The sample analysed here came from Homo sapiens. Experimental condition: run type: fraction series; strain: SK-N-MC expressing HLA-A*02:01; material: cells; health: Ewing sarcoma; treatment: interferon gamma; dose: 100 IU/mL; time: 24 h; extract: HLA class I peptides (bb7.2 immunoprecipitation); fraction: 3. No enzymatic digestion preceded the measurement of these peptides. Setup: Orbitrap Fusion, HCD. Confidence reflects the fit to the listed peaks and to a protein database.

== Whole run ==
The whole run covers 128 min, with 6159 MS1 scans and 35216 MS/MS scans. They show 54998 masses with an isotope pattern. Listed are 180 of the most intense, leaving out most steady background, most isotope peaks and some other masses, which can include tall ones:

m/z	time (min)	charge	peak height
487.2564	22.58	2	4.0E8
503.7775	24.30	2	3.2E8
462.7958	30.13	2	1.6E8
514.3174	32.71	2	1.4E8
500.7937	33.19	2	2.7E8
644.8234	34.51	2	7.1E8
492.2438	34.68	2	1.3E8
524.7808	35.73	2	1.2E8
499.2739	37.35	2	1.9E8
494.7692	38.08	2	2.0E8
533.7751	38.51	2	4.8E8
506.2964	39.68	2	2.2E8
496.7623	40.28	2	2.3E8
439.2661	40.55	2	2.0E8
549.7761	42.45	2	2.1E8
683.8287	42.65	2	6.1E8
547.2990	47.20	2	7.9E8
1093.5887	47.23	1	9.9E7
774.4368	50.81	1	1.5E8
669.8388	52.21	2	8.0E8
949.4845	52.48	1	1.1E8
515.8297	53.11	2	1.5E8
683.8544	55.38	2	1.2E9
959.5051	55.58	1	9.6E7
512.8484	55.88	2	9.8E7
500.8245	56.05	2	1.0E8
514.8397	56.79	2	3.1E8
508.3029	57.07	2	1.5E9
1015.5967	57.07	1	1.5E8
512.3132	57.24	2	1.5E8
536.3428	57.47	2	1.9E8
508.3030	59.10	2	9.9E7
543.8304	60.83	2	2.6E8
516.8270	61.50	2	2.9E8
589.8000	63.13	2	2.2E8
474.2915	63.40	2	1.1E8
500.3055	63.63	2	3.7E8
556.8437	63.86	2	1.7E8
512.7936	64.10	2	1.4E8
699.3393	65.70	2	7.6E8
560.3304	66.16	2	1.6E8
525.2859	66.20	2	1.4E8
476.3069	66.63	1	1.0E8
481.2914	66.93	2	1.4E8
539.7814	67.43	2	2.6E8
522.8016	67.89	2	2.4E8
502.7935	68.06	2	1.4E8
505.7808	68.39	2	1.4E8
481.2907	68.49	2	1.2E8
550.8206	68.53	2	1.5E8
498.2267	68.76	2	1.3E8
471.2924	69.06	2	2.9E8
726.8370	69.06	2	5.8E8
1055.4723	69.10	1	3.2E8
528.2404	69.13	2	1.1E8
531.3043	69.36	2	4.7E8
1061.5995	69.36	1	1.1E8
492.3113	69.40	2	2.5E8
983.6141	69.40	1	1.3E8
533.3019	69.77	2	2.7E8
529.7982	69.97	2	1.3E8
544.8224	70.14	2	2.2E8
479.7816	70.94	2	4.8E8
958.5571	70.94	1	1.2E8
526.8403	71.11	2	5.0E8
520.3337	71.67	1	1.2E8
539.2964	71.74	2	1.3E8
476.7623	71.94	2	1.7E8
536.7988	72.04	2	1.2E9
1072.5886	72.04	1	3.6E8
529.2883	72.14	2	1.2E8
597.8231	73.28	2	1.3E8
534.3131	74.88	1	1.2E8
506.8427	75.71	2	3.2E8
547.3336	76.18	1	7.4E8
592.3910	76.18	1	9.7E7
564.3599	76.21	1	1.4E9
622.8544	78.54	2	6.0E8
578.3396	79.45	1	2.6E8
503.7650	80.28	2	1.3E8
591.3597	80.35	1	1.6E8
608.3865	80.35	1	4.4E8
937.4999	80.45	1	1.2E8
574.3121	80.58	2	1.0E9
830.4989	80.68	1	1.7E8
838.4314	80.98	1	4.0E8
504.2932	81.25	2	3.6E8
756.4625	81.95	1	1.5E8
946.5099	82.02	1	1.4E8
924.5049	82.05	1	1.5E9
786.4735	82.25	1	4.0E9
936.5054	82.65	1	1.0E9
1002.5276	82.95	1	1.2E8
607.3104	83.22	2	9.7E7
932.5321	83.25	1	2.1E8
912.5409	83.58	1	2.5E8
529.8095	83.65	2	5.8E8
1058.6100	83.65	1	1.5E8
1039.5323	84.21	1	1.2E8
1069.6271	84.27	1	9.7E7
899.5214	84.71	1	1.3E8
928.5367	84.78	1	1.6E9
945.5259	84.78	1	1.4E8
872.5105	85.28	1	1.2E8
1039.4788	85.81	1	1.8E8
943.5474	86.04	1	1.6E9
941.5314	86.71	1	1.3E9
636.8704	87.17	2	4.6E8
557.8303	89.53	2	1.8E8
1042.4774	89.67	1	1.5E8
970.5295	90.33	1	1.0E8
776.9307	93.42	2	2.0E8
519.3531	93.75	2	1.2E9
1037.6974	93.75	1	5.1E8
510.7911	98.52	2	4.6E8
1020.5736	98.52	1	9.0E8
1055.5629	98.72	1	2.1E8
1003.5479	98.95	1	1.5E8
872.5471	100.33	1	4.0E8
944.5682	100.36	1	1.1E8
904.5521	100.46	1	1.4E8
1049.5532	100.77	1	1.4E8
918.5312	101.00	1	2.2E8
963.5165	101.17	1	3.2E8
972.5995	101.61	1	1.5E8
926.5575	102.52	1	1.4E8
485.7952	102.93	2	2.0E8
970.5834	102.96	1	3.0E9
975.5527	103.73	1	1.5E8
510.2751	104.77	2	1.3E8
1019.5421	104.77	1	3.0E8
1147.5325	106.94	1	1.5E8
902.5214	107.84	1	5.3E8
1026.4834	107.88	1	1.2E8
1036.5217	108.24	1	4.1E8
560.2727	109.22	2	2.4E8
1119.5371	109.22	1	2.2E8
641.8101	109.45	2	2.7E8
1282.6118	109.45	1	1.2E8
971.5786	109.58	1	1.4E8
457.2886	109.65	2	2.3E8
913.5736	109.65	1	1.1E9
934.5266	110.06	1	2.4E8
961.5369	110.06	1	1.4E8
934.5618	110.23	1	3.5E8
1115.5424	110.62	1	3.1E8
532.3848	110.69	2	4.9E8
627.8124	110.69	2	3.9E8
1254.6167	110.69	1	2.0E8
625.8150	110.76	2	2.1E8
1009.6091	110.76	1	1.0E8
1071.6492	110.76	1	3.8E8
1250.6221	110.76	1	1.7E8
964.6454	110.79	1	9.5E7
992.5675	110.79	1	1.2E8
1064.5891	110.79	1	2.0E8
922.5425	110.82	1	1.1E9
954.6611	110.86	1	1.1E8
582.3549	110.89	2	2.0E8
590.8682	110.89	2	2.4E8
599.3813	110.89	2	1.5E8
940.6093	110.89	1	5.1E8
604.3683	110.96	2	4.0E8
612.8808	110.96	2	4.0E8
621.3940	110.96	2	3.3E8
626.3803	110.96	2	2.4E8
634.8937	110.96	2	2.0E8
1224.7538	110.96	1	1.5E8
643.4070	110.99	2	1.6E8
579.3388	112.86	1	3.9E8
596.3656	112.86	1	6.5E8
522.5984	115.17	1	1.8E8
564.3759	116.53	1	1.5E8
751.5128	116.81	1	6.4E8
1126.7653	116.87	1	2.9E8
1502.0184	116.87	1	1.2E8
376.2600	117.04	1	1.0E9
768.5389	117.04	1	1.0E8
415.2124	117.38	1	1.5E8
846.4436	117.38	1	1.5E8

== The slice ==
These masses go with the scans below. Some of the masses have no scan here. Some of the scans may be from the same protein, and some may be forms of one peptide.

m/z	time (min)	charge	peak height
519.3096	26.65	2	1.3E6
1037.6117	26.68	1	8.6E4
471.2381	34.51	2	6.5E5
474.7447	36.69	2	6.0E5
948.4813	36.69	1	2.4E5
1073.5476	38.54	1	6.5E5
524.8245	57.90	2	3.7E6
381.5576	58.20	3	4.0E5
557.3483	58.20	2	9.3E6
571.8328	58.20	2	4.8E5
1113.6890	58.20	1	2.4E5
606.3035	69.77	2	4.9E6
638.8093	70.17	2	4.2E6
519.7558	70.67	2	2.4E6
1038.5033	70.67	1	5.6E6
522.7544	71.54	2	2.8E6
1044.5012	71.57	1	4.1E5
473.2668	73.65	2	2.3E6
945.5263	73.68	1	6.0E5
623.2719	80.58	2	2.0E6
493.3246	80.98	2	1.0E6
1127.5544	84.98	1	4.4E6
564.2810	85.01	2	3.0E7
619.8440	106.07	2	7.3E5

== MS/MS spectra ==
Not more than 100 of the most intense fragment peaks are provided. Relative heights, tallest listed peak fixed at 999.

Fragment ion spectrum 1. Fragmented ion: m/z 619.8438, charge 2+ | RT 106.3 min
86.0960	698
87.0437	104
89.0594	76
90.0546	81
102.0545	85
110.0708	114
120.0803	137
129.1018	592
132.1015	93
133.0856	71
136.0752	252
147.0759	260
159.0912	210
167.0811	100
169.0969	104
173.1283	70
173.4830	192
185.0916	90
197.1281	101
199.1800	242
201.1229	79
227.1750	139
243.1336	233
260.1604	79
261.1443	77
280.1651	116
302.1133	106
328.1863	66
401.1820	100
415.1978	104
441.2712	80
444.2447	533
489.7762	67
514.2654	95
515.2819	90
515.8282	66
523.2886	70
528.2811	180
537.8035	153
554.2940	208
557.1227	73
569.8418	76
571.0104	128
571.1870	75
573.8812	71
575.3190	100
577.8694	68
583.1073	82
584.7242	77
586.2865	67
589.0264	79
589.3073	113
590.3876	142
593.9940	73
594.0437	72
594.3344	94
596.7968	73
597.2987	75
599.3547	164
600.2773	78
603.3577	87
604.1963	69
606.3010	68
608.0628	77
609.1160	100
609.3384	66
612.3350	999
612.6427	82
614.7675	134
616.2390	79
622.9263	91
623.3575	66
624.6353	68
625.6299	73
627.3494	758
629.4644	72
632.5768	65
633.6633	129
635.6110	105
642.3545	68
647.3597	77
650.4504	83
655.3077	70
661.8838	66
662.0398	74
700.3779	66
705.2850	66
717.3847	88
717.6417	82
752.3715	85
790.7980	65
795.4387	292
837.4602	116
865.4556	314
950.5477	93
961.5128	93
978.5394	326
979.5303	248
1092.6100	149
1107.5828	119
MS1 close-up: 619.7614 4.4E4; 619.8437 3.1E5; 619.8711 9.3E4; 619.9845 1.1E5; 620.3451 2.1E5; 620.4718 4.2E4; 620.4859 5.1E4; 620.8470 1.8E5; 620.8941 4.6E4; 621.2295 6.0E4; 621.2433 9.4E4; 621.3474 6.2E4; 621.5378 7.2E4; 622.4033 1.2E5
Peak identities:
- 90.0546: y1
- 147.0759: y2
- 260.1604: y3
- 444.2447: y5
- 515.2819: y6
- 612.3350: y7
- 227.1750: b2
- 528.2811: b4
- 627.3494: b5
- 795.4387: b7
- 979.5303: b9
- 1092.6100: b10
- 1107.5828: y11-H2O
- 609.3384: b5-H2O
- 961.5128: b9-H2O
- 199.1800: a2
- 599.3547: a5
- 401.1820: internal WDV
- 415.1978: internal LWD
- 514.2654: internal LWDV
- 523.2886: internal PAPSLG
- 86.0960: Imm-L/I
- 159.0912: Imm-W
Hits:
  LLWDVPAPSLGA [99%]
Source protein: Cyclic AMP-dependent transcription factor ATF-6 beta (ATF6B, Q99941)

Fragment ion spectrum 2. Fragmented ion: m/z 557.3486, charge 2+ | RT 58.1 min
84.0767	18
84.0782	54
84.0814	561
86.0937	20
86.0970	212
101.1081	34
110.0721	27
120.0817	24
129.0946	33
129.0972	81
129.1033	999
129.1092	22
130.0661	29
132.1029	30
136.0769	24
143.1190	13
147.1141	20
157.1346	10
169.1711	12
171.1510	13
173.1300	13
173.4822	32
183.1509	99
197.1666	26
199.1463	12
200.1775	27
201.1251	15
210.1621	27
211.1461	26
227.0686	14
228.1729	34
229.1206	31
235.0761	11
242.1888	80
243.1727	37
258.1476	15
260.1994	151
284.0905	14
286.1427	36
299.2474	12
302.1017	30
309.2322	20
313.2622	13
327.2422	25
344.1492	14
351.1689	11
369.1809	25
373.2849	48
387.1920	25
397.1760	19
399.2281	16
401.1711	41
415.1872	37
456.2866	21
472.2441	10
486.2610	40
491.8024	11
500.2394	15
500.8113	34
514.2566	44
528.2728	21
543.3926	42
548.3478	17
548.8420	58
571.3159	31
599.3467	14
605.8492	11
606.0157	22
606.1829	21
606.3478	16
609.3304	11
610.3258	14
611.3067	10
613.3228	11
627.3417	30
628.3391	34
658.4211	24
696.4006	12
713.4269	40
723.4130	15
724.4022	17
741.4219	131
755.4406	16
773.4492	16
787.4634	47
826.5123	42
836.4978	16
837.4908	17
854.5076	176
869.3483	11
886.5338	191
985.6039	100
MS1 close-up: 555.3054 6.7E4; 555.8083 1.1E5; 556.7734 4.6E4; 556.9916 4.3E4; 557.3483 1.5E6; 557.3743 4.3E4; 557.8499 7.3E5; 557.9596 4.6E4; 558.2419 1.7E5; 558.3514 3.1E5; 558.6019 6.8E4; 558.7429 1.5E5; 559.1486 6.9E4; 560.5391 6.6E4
Peak identities:
- 132.1029: y1
- 260.1994: y2
- 373.2849: y3
- 543.3926: y5
- 658.4211: y6
- 787.4634: y7
- 886.5338: y8
- 985.6039: y9
- 228.1729: b2
- 327.2422: b3
- 456.2866: b4
- 571.3159: b5
- 628.3391: b6
- 741.4219: b7
- 854.5076: b8
- 491.8024: b9++
- 242.1888: y2-H2O
- 243.1727: y2-NH3
- 210.1621: b2-H2O
- 211.1461: b2-NH3
- 309.2322: b3-H2O
- 610.3258: b6-H2O
- 611.3067: b6-NH3
- 723.4130: b7-H2O
- 724.4022: b7-NH3
- 836.4978: b8-H2O
- 101.1081: a1
- 200.1775: a2
- 299.2474: a3
- 713.4269: a7
- 826.5123: a8
- 548.3478: prec-H2O++
- 548.8420: prec-NH3++
- 284.0905: internal EDG-H2O
- 286.1427: internal DGI
- 302.1017: internal EDG
- 344.1492: internal VED
- 399.2281: internal DGIL
- 401.1711: internal VEDG
- 415.1872: internal EDGI
- 84.0814: Imm-K-NH3
- 86.0970: Imm-L/I
Hits:
  KVVEDGILKL [99%]
Source protein: Catenin alpha-1 (CTNNA1, P35221)

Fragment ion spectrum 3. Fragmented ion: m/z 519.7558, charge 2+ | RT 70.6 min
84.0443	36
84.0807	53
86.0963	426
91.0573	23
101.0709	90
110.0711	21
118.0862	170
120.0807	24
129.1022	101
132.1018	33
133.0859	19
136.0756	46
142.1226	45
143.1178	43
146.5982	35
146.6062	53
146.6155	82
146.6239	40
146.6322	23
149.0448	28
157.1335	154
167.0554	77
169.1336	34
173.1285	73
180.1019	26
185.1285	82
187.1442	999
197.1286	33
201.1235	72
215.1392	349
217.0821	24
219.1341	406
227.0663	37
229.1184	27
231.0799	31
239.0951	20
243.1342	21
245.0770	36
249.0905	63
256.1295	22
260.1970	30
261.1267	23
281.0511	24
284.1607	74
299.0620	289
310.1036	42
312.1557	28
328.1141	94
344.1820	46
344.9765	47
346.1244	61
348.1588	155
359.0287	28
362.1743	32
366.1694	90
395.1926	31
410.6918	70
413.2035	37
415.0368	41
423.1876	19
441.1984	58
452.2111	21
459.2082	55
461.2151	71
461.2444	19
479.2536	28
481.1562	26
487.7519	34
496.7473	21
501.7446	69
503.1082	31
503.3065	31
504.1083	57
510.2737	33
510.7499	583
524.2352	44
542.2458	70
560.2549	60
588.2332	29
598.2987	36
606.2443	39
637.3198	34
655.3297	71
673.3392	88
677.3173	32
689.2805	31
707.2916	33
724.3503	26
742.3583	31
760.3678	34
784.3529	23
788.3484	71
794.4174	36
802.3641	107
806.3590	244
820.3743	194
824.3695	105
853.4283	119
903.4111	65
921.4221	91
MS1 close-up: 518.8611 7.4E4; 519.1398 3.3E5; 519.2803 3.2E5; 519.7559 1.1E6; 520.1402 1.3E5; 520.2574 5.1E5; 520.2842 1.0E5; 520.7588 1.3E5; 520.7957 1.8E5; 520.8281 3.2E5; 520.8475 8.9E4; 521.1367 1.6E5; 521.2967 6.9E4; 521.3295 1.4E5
Peak identities:
- 118.0862: y1
- 219.1341: y2
- 366.1694: y3
- 479.2536: y4
- 824.3695: y7
- 215.1392: b2
- 344.1820: b3
- 459.2082: b4
- 560.2549: b5
- 673.3392: b6
- 820.3743: b7
- 921.4221: b8
- 201.1235: y2-H2O
- 348.1588: y3-H2O
- 461.2444: y4-H2O
- 677.3173: y6-H2O
- 760.3678: y7-CH4SO
- 806.3590: y7-H2O
- 197.1286: b2-H2O
- 441.1984: b4-H2O
- 542.2458: b5-H2O
- 655.3297: b6-H2O
- 802.3641: b7-H2O
- 903.4111: b8-H2O
- 187.1442: a2
- 487.7519: prec-CH4SO++
- 510.7499: prec-H2O++
- 217.0821: internal DT
- 227.0663: internal ED-H2O
- 231.0799: internal M[Oxidation]T-H2O
- 243.1342: internal IE
- 245.0770: internal ED
- 249.0905: internal M[Oxidation]T
- 261.1267: internal LM[Oxidation]
- 328.1141: internal EDT-H2O
- 346.1244: internal EDT
- 362.1743: internal TLM[Oxidation]
- 84.0443: Imm-E-H2O
- 86.0963: Imm-L/I
Hits:
  TIEDTLM[Oxidation]TV [99%]
Source protein: Arfaptin-1 (ARFIP1, P53367)

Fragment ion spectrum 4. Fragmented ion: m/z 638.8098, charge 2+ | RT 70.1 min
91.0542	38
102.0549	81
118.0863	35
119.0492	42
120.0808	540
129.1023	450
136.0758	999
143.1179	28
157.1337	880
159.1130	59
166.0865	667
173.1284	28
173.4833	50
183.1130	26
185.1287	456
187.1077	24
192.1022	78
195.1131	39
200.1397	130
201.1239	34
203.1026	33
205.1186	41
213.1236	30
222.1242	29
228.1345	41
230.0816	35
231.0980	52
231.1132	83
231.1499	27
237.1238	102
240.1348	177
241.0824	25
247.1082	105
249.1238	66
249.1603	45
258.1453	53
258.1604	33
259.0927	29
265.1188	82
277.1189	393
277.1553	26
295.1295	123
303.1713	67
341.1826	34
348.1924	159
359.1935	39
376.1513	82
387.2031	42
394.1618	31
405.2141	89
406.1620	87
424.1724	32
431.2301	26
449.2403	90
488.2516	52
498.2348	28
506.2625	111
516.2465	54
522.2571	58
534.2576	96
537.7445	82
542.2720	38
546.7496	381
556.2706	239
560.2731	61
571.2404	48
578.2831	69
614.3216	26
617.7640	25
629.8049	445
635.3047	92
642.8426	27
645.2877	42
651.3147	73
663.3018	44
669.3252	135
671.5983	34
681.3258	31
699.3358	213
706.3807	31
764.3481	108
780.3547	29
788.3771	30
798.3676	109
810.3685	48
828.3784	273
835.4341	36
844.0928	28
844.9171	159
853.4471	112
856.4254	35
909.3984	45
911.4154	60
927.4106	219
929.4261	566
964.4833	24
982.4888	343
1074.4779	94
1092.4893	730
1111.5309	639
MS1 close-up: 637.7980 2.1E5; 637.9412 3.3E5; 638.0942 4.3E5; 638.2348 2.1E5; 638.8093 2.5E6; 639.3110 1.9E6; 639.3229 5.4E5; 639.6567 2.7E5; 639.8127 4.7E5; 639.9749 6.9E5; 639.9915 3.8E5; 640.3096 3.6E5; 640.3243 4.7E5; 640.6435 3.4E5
Peak identities:
- 166.0865: y1
- 295.1295: y2
- 424.1724: y3
- 571.2404: y4
- 699.3358: y5
- 828.3784: y6
- 929.4261: y7
- 1092.4893: y8
- 546.7496: y8++
- 185.1287: b2
- 348.1924: b3
- 449.2403: b4
- 578.2831: b5
- 706.3807: b6
- 853.4471: b7
- 982.4888: b8
- 1111.5309: b9
- 556.2706: b9++
- 277.1189: y2-H2O
- 406.1620: y3-H2O
- 681.3258: y5-H2O
- 810.3685: y6-H2O
- 911.4154: y7-H2O
- 1074.4779: y8-H2O
- 537.7445: y8-H2O++
- 431.2301: b4-H2O
- 560.2731: b5-H2O
- 835.4341: b7-H2O
- 964.4833: b8-H2O
- 157.1337: a2
- 629.8049: prec-H2O++
- 203.1026: internal TE-CO
- 231.0980: internal TE
- 237.1238: internal YT-CO
- 240.1348: internal EK-H2O
- 241.0824: internal EE-H2O
- 247.1082: internal YT-H2O
- 249.1603: internal LY-CO
- 258.1453: internal EK
- 259.0927: internal EE
- 265.1188: internal YT
- 277.1553: internal LY
- 341.1826: internal TEK-H2O
- 359.1935: internal TEK
- 376.1513: internal YTE-H2O
- 387.2031: internal EKF-H2O
- 394.1618: internal YTE
- 405.2141: internal EKF
- 506.2625: internal TEKF
- 522.2571: internal YTEK
- 534.2576: internal EKFE
- 102.0549: Imm-E
- 120.0808: Imm-F
- 136.0758: Imm-Y
Hits:
  ALYTEKFEEF [99%]
Source protein: Alpha-taxilin (TXLNA, P40222)

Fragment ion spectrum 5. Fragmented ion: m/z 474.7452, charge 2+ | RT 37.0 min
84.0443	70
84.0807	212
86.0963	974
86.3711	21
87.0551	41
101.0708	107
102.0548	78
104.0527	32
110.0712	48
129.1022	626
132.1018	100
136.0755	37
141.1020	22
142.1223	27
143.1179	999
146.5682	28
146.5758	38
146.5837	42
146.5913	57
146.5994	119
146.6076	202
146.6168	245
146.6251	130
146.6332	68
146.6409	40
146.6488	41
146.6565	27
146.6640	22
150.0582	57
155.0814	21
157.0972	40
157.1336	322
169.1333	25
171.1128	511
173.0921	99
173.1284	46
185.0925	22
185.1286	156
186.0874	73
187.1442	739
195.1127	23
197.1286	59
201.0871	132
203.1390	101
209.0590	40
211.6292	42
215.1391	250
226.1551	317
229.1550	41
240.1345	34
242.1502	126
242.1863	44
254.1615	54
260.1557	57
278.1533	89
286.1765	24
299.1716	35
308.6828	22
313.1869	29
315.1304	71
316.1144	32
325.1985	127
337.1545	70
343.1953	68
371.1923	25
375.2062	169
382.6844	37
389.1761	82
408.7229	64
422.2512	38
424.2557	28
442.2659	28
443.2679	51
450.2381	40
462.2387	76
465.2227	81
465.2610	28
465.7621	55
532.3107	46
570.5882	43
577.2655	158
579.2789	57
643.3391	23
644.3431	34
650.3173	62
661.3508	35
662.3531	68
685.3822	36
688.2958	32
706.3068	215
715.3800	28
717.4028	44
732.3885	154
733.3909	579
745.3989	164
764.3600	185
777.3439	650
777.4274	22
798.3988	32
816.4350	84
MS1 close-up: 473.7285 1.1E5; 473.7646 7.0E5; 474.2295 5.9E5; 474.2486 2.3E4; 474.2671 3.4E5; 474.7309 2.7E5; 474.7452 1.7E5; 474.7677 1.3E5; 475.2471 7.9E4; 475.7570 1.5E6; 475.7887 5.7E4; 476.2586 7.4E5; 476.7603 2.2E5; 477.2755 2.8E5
Peak identities:
- 209.0590: y2
- 337.1545: y3
- 450.2381: y4
- 579.2789: y5
- 650.3173: y6
- 764.3600: y7
- 382.6844: y7++
- 185.1286: b2
- 299.1716: b3
- 157.1336: a2
- 84.0443: Imm-E-H2O
- 84.0807: Imm-K-NH3
- 86.0963: Imm-L/I
- 87.0551: Imm-N
- 102.0548: Imm-E
Hits:
  ALNAEIKSC [99%]
Source protein: Zinc finger protein 281 (ZNF281, Q9Y2X9)
Likely co-fragmented peptide: GLAEDSPKM (2+, m/z 474.23): y1 150.0582, b2 171.1128, b3 242.1502, y2 278.1533, b4 371.1923, y3 375.2062, y4 462.2387, y5 577.2655, y6 706.3068, y7 777.3439, b8 798.3988

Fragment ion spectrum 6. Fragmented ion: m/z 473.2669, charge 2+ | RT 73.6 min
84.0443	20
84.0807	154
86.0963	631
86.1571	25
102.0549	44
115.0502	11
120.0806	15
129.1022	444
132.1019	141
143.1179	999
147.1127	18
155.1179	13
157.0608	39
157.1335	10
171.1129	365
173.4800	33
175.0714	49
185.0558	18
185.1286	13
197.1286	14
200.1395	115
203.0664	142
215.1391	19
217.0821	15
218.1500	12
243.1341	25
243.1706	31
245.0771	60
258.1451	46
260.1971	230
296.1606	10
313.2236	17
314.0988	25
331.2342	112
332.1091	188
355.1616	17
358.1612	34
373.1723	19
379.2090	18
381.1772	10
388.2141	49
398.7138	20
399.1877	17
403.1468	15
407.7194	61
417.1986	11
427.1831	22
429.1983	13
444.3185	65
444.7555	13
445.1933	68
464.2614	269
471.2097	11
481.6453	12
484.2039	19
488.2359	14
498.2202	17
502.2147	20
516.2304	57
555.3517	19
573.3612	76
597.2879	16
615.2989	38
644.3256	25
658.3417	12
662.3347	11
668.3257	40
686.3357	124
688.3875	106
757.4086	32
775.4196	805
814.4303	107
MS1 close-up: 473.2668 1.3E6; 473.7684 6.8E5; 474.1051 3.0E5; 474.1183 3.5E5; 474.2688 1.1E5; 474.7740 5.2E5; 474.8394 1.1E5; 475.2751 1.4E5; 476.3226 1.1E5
Peak identities:
- 132.1019: y1
- 260.1971: y2
- 331.2342: y3
- 444.3185: y4
- 573.3612: y5
- 688.3875: y6
- 775.4196: y7
- 388.2141: y7++
- 444.7555: y8++
- 171.1129: b2
- 258.1451: b3
- 373.1723: b4
- 502.2147: b5
- 615.2989: b6
- 686.3357: b7
- 814.4303: b8
- 407.7194: b8++
- 243.1706: y2-NH3
- 313.2236: y3-H2O
- 555.3517: y5-H2O
- 757.4086: y7-H2O
- 379.2090: y7-H2O++
- 355.1616: b4-H2O
- 484.2039: b5-H2O
- 597.2879: b6-H2O
- 668.3257: b7-H2O
- 398.7138: b8-H2O++
- 143.1179: a2
- 658.3417: a7
- 464.2614: prec-H2O++
- 157.1335: internal LA-CO
- 175.0714: internal SD-CO
- 185.0558: internal SD-H2O
- 185.1286: internal LA
- 200.1395: internal AK
- 203.0664: internal SD
- 215.1391: internal EL-CO
- 217.0821: internal DE-CO
- 243.1341: internal EL
- 245.0771: internal DE
- 314.0988: internal SDE-H2O
- 332.1091: internal SDE
- 358.1612: internal DEL
- 429.1983: internal DELA
- 445.1933: internal LSDE
- 84.0443: Imm-E-H2O
- 84.0807: Imm-K-NH3
- 86.0963: Imm-L/I
- 102.0549: Imm-E
Hits:
  GLSDELAKL [99%]
Source protein: V-type proton ATPase subunit C 1 (ATP6V1C1, P21283)

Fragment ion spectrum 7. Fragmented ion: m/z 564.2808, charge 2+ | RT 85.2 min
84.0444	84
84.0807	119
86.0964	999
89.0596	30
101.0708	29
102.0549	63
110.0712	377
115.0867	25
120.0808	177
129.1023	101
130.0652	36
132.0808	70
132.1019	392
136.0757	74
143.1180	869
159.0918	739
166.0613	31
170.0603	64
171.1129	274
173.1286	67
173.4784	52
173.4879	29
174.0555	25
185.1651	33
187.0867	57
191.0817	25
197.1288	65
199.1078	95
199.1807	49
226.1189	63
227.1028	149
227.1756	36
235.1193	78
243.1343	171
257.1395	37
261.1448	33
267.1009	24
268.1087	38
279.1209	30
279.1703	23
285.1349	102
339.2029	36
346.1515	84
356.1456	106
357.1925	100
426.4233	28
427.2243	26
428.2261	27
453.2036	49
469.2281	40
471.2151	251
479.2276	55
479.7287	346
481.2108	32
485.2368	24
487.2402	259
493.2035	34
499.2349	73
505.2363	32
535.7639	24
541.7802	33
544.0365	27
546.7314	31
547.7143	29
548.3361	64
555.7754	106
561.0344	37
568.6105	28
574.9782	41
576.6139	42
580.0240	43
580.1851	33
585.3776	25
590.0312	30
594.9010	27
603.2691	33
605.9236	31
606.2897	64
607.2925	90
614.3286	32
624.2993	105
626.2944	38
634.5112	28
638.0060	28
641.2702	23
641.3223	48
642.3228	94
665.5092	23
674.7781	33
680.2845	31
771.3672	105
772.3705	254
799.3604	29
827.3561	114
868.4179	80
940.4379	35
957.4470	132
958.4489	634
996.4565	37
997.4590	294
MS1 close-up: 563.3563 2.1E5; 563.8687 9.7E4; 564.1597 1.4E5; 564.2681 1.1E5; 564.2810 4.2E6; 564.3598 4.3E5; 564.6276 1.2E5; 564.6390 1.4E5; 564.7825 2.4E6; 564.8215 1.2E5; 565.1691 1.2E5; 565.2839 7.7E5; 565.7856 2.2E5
Peak identities:
- 132.1019: y1
- 261.1448: y2
- 487.2402: y4
- 624.2993: y5
- 771.3672: y6
- 957.4470: y7
- 479.2276: y7++
- 535.7639: y8++
- 171.1129: b2
- 357.1925: b3
- 641.3223: b5
- 996.4565: b8
- 243.1343: y2-H2O
- 469.2281: y4-H2O
- 606.2897: y5-H2O
- 143.1180: a2
- 199.1078: internal PE-CO
- 227.1028: internal PE
- 235.1193: internal HP
- 257.1395: internal FH-CO
- 285.1349: internal FH
- 356.1456: internal PEE
- 471.2151: internal WFH
- 493.2035: internal HPEE
- 84.0444: Imm-E-H2O
- 86.0964: Imm-L/I
- 102.0549: Imm-E
- 110.0712: Imm-H
- 120.0808: Imm-F
- 159.0918: Imm-W
Hits:
  GLWFHPEEL [99%]
Source protein: Nucleoside diphosphate kinase A (NME1, P15531)

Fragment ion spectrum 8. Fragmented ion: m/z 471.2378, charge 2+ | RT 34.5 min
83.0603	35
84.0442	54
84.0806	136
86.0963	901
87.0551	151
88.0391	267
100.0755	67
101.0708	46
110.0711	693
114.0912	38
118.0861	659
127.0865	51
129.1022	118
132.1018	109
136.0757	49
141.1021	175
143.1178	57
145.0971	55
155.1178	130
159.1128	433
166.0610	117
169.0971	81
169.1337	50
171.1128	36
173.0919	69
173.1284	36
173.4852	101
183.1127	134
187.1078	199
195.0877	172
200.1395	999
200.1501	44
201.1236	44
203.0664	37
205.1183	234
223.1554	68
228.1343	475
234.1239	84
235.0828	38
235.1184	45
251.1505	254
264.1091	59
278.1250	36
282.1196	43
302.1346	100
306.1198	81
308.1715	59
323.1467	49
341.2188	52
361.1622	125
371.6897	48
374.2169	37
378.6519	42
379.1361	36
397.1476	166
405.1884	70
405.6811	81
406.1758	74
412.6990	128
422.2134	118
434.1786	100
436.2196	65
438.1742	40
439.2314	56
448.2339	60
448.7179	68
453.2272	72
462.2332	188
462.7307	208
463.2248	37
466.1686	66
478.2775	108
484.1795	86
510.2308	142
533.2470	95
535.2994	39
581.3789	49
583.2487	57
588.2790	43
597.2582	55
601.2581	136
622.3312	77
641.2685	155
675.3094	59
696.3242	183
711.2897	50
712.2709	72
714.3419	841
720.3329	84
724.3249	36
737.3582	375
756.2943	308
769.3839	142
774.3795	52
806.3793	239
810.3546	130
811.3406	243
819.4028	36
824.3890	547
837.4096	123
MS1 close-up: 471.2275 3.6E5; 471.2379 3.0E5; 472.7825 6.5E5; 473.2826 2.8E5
Peak identities:
- 118.0861: y1
- 205.1183: y2
- 601.2581: y6
- 714.3419: y7
- 228.1343: b2
- 341.2188: b3
- 478.2775: b4
- 535.2994: b5
- 622.3312: b6
- 737.3582: b7
- 824.3890: b8
- 412.6990: b8++
- 100.0755: y1-H2O
- 187.1078: y2-H2O
- 302.1346: y3-H2O
- 583.2487: y6-H2O
- 720.3329: b7-NH3
- 806.3793: b8-H2O
- 87.0551: a1
- 200.1395: a2
- 462.2332: prec-H2O++
- 195.0877: internal HG
- 203.0664: internal SD
- 223.1554: internal IH-CO
- 251.1505: internal IH
- 264.1091: internal HGS-H2O
- 282.1196: internal HGS
- 308.1715: internal IHG
- 397.1476: internal HGSD
- 86.0963: Imm-L/I
- 88.0391: Imm-D
- 110.0711: Imm-H
- 462.7307: prec-H2O++ M+1
Hits:
  NIIHGSDSV [60%]
  NLIHGSDSV [40%]
Source protein: Nucleoside diphosphate kinase A (NME1, P15531) (or a close relative)

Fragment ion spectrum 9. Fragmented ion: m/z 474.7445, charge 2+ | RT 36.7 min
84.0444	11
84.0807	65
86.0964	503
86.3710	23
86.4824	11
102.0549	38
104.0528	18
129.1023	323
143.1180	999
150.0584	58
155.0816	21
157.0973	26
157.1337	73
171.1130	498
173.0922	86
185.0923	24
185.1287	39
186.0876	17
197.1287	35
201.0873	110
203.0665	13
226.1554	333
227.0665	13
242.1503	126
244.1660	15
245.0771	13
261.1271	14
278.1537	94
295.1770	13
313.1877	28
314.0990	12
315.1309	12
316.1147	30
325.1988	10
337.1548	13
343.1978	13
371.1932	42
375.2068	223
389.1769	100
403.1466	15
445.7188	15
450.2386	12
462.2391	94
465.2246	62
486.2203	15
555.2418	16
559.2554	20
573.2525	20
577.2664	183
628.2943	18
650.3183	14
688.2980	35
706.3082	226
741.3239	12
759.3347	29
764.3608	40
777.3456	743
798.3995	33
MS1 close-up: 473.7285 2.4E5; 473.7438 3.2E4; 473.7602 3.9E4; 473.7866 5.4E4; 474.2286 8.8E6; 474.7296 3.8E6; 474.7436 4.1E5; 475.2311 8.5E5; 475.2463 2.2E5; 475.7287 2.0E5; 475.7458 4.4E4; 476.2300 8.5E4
Peak identities:
- 337.1548: y3
- 450.2386: y4
- 764.3608: y7
- 185.1287: b2
- 313.1877: b3
- 295.1770: b3-H2O
- 157.1337: a2
- 84.0444: Imm-Q-NH3
- 86.0964: Imm-L/I
Hits:
  ALQADLGNF [50%]
  ALNAEIKSC [10%]
Likely co-fragmented peptide: GLAEDSPKM (2+, m/z 474.23): y1 150.0584, b2 171.1130, b3 242.1503, y2 278.1537, b4 371.1932, y3 375.2068, y4 462.2391, b5 486.2203, b6 573.2525, y5 577.2664, y6 706.3082, y7 777.3456, b8 798.3995

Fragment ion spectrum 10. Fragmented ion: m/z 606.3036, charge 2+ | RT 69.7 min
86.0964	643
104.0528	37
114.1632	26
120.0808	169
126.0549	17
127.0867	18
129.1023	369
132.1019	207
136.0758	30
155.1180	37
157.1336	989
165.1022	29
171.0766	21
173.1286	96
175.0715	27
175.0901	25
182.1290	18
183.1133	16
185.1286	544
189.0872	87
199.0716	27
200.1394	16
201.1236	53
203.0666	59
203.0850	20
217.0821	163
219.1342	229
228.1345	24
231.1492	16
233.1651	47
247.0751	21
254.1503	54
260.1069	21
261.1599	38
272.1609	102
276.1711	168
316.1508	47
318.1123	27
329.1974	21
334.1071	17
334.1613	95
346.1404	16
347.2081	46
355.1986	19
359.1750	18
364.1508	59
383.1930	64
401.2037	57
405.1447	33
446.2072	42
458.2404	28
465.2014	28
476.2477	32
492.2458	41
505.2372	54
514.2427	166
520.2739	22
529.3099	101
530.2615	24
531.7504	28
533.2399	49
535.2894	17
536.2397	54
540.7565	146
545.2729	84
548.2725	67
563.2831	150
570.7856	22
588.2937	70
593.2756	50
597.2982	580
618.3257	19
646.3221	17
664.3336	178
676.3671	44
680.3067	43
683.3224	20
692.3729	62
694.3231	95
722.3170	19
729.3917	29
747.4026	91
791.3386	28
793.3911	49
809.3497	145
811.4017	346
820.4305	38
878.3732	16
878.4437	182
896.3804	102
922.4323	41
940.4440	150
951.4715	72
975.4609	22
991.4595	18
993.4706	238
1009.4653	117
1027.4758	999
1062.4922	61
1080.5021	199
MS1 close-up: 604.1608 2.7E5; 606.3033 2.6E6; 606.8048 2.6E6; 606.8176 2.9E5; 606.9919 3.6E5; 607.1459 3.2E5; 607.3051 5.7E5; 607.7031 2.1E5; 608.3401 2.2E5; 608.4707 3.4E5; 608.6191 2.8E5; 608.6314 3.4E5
Peak identities:
- 132.1019: y1
- 219.1342: y2
- 334.1613: y3
- 465.2014: y4
- 536.2397: y5
- 664.3336: y6
- 811.4017: y7
- 940.4440: y8
- 1027.4758: y9
- 514.2427: y9++
- 570.7856: y10++
- 185.1286: b2
- 272.1609: b3
- 401.2037: b4
- 548.2725: b5
- 676.3671: b6
- 747.4026: b7
- 878.4437: b8
- 993.4706: b9
- 1080.5021: b10
- 540.7565: b10++
- 201.1236: y2-H2O
- 316.1508: y3-H2O
- 646.3221: y6-H2O
- 793.3911: y7-H2O
- 922.4323: y8-H2O
- 1009.4653: y9-H2O
- 505.2372: y9-H2O++
- 254.1503: b3-H2O
- 383.1930: b4-H2O
- 530.2615: b5-H2O
- 729.3917: b7-H2O
- 975.4609: b9-H2O
- 1062.4922: b10-H2O
- 531.7504: b10-H2O++
- 157.1336: a2
- 520.2739: a5
- 597.2982: prec-H2O++
- 175.0715: internal DS-CO
- 175.0901: internal AM-CO
- 189.0872: internal SE-CO
- 199.0716: internal SE-H2O
- 200.1394: internal KA
- 203.0666: internal DS
- 203.0850: internal AM
- 217.0821: internal SE
- 247.0751: internal MD
- 276.1711: internal FK
- 318.1123: internal AMD
- 334.1071: internal MDS
- 346.1404: internal SEF-H2O
- 347.2081: internal FKA
- 364.1508: internal SEF
- 405.1447: internal AMDS
- 446.2072: internal KAMD
- 476.2477: internal EFKA
- 492.2458: internal SEFK
- 86.0964: Imm-L/I
- 104.0528: Imm-M
- 120.0808: Imm-F
Hits:
  ALSEFKAMDSI [99%]
Source protein: Catenin alpha-1 (CTNNA1, P35221)
Likely co-fragmented peptide: FLMQYPGRSL (2+, m/z 606.32): b2 261.1599, y5 529.3099, b5 683.3224, y6 692.3729, y7 820.4305, y8 951.4715

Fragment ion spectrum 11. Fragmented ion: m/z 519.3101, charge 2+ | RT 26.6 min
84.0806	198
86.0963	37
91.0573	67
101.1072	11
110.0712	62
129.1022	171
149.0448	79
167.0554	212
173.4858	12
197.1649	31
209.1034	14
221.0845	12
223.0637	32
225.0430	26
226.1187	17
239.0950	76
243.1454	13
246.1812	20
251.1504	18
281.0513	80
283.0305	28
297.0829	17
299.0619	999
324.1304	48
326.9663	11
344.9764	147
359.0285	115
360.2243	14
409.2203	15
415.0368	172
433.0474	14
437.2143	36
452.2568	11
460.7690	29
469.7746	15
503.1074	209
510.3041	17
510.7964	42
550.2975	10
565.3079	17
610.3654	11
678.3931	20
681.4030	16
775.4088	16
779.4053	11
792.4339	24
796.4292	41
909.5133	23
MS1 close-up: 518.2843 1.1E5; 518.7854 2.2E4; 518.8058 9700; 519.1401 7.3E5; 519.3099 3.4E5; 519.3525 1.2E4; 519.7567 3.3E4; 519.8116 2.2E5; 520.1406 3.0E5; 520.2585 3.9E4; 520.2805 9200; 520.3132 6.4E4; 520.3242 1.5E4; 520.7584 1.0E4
Peak identities:
- 246.1812: y2
- 360.2243: y3
- 610.3654: y5
- 681.4030: y6
- 796.4292: y7
- 909.5133: y8
- 565.3079: b5
- 678.3931: b6
- 792.4339: b7
- 460.7690: b8++
- 779.4053: y7-NH3
- 775.4088: b7-NH3
- 452.2568: b8-NH3++
- 101.1072: a1
- 510.3041: prec-H2O++
- 510.7964: prec-NH3++
- 84.0806: Imm-K-NH3
- 86.0963: Imm-L/I
- 110.0712: Imm-H
Hits:
  KIDAHLNKV [90%]
Source protein: Ubiquitin-like modifier-activating enzyme 6 (UBA6, A0AVT1)

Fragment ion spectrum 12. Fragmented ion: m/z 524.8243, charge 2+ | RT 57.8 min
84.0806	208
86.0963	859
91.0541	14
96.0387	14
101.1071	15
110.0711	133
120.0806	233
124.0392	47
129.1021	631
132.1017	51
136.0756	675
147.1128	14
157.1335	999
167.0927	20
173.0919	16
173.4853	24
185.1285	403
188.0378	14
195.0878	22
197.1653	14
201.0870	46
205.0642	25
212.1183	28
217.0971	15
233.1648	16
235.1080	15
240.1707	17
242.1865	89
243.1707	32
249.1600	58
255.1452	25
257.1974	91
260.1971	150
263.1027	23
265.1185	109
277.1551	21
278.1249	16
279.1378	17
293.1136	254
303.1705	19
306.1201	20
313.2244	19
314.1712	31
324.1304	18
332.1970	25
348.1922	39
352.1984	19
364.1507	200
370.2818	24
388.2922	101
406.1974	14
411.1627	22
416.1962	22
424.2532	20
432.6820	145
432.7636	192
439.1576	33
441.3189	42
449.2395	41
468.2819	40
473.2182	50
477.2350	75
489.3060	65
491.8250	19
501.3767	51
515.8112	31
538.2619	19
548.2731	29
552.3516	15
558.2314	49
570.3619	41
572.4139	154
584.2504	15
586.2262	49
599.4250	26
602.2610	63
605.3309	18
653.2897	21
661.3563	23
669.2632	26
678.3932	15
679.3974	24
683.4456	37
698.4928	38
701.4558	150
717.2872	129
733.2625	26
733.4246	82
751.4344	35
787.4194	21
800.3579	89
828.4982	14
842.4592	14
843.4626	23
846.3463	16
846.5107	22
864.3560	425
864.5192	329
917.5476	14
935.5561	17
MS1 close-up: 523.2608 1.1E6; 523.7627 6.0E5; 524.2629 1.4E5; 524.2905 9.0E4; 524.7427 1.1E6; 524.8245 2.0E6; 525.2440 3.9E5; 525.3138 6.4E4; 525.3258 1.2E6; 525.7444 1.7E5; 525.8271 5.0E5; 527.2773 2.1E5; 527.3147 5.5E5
Peak identities:
- 132.1017: y1
- 260.1971: y2
- 388.2922: y3
- 501.3767: y4
- 572.4139: y5
- 701.4558: y6
- 864.5192: y7
- 432.7636: y7++
- 489.3060: y8++
- 185.1285: b2
- 348.1922: b3
- 477.2350: b4
- 548.2731: b5
- 661.3563: b6
- 917.5476: b8
- 242.1865: y2-H2O
- 243.1707: y2-NH3
- 370.2818: y3-H2O
- 683.4456: y6-H2O
- 846.5107: y7-H2O
- 424.2532: y7-NH3++
- 157.1335: a2
- 449.2395: a4
- 173.0919: internal EA-CO
- 201.0870: internal EA
- 249.1600: internal LY-CO
- 257.1974: internal KK
- 265.1185: internal YE-CO
- 277.1551: internal LY
- 293.1136: internal YE
- 313.2244: internal ALK
- 314.1712: internal EAL
- 364.1507: internal YEA
- 406.1974: internal LYE
- 441.3189: internal ALKK
- 84.0806: Imm-K-NH3
- 86.0963: Imm-L/I
- 101.1071: Imm-K
- 136.0756: Imm-Y
Hits:
  ALYEALKKL [99%]
Source protein: Apolipoprotein L3 (APOL3, O95236)
Likely co-fragmented peptide: AIFDEGHM[Oxidation]L (2+, m/z 524.74): y2 279.1378, b3 332.1970, y3 416.1962, y4 473.2182, y5 602.2610, y6 717.2872, y7 864.3560

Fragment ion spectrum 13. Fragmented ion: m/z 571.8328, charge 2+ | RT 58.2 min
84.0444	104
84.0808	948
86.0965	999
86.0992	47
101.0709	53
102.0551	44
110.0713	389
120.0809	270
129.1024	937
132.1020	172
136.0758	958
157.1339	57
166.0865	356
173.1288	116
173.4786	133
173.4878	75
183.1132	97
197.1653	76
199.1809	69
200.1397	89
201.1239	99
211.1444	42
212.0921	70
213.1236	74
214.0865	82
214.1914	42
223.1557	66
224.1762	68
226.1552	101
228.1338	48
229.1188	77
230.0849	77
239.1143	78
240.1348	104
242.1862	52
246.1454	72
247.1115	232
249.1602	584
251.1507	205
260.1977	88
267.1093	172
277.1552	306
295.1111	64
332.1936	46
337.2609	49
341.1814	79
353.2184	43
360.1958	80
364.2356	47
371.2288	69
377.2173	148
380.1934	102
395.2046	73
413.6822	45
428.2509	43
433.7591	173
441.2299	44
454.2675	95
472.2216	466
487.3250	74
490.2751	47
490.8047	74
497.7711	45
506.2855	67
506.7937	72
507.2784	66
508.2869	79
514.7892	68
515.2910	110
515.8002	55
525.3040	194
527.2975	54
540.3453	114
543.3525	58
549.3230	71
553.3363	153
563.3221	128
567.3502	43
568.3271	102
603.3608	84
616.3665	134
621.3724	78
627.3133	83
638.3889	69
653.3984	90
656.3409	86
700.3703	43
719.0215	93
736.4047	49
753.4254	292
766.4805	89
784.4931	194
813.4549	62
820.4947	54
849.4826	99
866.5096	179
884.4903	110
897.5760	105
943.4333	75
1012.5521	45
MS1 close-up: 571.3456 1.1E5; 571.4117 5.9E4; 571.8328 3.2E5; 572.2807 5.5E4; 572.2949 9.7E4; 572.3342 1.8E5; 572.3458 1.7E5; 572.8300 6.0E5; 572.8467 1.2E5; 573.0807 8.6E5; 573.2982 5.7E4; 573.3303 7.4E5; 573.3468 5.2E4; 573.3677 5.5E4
Peak identities:
- 132.1020: y1
- 246.1454: y2
- 487.3250: y4
- 616.3665: y5
- 753.4254: y6
- 377.2173: y6++
- 866.5096: y7
- 433.7591: y7++
- 277.1552: b2
- 527.2975: b4
- 656.3409: b5
- 506.2855: b8++
- 228.1338: y2-H2O
- 229.1188: y2-NH3
- 736.4047: y6-NH3
- 849.4826: y7-NH3
- 497.7711: b8-NH3++
- 249.1602: a2
- 563.3221: prec-NH3++
- 353.2184: internal EKL-H2O
- 364.2356: internal LLH
- 371.2288: internal EKL
- 380.1934: internal LHE
- 395.2046: internal HEK
- 508.2869: internal LHEK
- 84.0444: Imm-E-H2O
- 84.0808: Imm-K-NH3
- 86.0965: Imm-L/I
- 102.0551: Imm-E
- 110.0713: Imm-H
- 136.0758: Imm-Y
Hits:
  YLLHEKLNL [99%]
Source protein: PCNA-interacting partner (PARPBP, Q9NWS1)
Likely co-fragmented peptide: VM[Oxidation]LPKDIAKL (2+, m/z 572.34): b2 247.1115, y2 260.1977, b3 360.1958, b6 700.3703, y7 784.4931, b7 813.4549, b8 884.4903, y8 897.5760

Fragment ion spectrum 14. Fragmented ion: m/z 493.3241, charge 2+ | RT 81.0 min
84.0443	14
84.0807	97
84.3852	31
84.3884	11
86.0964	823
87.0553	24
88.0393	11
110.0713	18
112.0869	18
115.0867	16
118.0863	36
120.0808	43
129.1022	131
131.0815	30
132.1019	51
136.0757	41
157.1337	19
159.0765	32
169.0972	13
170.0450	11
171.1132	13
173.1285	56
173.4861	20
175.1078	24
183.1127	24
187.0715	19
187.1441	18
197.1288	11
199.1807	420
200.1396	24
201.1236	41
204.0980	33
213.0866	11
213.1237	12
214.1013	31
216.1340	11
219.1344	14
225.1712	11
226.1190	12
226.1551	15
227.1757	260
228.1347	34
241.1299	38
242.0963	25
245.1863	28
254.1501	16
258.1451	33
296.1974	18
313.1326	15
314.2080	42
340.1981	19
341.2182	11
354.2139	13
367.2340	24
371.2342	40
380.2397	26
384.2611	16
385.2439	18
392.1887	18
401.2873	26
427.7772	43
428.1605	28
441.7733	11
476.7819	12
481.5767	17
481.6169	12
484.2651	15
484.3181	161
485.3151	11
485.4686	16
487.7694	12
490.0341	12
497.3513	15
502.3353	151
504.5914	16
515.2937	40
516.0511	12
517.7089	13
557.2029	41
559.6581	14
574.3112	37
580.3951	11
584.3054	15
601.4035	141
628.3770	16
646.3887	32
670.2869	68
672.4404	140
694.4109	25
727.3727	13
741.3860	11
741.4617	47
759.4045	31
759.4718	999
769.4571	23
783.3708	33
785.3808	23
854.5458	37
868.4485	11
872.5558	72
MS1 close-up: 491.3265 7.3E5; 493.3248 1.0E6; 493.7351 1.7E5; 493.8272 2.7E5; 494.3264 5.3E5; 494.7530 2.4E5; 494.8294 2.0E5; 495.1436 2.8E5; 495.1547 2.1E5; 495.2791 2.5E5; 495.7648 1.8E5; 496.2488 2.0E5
Peak identities:
- 132.1019: y1
- 245.1863: y2
- 401.2873: y3
- 502.3353: y4
- 601.4035: y5
- 672.4404: y6
- 759.4718: y7
- 380.2397: y7++
- 872.5558: y8
- 227.1757: b2
- 314.2080: b3
- 385.2439: b4
- 484.3181: b5
- 741.4617: b7
- 371.2342: b7++
- 854.5458: b8
- 427.7772: b8++
- 384.2611: y3-NH3
- 296.1974: b3-H2O
- 367.2340: b4-H2O
- 199.1807: a2
- 131.0815: internal SA-CO
- 159.0765: internal SA
- 171.1132: internal AV
- 173.1285: internal LS-CO
- 183.1127: internal LS-H2O
- 201.1236: internal LS
- 258.1451: internal SAV
- 86.0964: Imm-L/I
- 112.0869: Imm-R-NH3
Hits:
  LLSAVTRLL [99%]
Source protein: Catenin alpha-1 (CTNNA1, P35221) (or a close relative)

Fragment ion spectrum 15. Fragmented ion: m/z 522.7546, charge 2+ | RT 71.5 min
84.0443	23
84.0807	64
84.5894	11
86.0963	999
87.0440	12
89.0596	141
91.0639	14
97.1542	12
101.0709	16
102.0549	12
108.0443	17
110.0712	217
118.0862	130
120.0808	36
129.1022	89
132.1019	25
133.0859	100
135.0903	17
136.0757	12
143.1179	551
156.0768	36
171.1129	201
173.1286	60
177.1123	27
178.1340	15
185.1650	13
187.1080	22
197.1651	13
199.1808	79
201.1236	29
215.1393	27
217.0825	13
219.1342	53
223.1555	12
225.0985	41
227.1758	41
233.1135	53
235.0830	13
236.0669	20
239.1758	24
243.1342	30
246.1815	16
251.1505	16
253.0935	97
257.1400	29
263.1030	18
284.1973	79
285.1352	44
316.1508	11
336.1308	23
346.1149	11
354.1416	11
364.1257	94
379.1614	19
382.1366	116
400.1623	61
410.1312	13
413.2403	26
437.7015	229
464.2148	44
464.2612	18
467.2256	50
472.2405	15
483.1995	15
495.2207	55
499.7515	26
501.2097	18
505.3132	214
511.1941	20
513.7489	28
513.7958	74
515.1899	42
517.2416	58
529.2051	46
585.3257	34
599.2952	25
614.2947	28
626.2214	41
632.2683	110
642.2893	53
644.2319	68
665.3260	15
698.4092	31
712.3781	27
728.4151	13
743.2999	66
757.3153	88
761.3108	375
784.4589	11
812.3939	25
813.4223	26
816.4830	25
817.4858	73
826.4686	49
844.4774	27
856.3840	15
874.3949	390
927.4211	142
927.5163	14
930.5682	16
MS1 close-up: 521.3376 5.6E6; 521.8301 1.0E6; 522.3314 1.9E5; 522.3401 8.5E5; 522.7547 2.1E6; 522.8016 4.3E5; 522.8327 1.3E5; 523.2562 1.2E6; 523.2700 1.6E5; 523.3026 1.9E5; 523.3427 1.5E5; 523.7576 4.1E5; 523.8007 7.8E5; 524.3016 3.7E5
Peak identities:
- 118.0862: y1
- 233.1135: y2
- 517.2416: y4
- 632.2683: y5
- 761.3108: y6
- 874.3949: y7
- 437.7015: y7++
- 171.1129: b2
- 284.1973: b3
- 413.2403: b4
- 665.3260: b6
- 812.3939: b7
- 927.4211: b8
- 464.2148: b8++
- 743.2999: y6-H2O
- 856.3840: y7-H2O
- 143.1179: a2
- 513.7489: prec-H2O++
- 199.1808: internal LI-CO
- 215.1393: internal IE-CO
- 225.0985: internal DH-CO
- 227.1758: internal LI
- 243.1342: internal IE
- 253.0935: internal DH
- 257.1400: internal HF-CO
- 263.1030: internal FD
- 285.1352: internal HF
- 364.1257: internal EDH-H2O
- 382.1366: internal EDH
- 400.1623: internal DHF
- 495.2207: internal IEDH
- 515.1899: internal DHFD
- 529.2051: internal EDHF
- 84.0443: Imm-E-H2O
- 86.0963: Imm-L/I
- 102.0549: Imm-E
- 110.0712: Imm-H
- 120.0808: Imm-F
Hits:
  GLIEDHFDV [99%]
Source protein: Endoplasmic reticulum aminopeptidase 1 (ERAP1, Q9NZ08)

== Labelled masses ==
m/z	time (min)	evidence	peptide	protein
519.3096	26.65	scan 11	KIDAHLNKV	UBA6
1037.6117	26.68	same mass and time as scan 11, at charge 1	KIDAHLNKV	UBA6
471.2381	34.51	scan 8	NIIHGSDSV (I or L uncertain)	NME1 (or a close relative)
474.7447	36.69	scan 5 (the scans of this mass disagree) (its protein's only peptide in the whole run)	ALNAEIKSC	ZNF281 (rests on one peptide)
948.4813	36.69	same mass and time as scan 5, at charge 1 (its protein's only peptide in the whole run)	ALNAEIKSC	ZNF281 (rests on one peptide)
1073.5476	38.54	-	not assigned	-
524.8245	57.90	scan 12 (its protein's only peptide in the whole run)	ALYEALKKL	APOL3 (rests on one peptide)
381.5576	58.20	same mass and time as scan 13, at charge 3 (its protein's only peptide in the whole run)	YLLHEKLNL	PARPBP (rests on one peptide)
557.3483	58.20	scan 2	KVVEDGILKL	CTNNA1
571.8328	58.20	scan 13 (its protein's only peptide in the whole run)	YLLHEKLNL	PARPBP (rests on one peptide)
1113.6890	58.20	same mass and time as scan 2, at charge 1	KVVEDGILKL	CTNNA1
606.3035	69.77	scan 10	ALSEFKAMDSI	CTNNA1
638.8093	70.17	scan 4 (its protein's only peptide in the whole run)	ALYTEKFEEF	TXLNA (rests on one peptide)
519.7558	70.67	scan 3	TIEDTLM[Oxidation]TV	ARFIP1
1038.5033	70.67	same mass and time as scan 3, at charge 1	TIEDTLM[Oxidation]TV	ARFIP1
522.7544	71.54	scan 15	GLIEDHFDV	ERAP1
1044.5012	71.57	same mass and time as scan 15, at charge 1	GLIEDHFDV	ERAP1
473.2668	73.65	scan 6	GLSDELAKL	ATP6V1C1
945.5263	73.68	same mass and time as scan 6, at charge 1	GLSDELAKL	ATP6V1C1
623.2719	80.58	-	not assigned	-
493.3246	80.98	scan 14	LLSAVTRLL	CTNNA1 (or a close relative)
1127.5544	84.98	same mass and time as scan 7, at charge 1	GLWFHPEEL	NME1
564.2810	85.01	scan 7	GLWFHPEEL	NME1
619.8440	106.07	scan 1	LLWDVPAPSLGA	ATF6B

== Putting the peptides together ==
- Scans 2, 10 and 14: 3 peptides of Catenin alpha-1 (CTNNA1, P35221). These scans cover residues 131-139, 155-164 and 896-906 of its 906 residues. 1 of the peptides could also come from a close relative.
- Scans 7 and 8: 2 peptides of Nucleoside diphosphate kinase A (NME1, P15531). These scans cover residues 115-123 and 131-139 of its 152 residues. 1 of the peptides could also come from a close relative.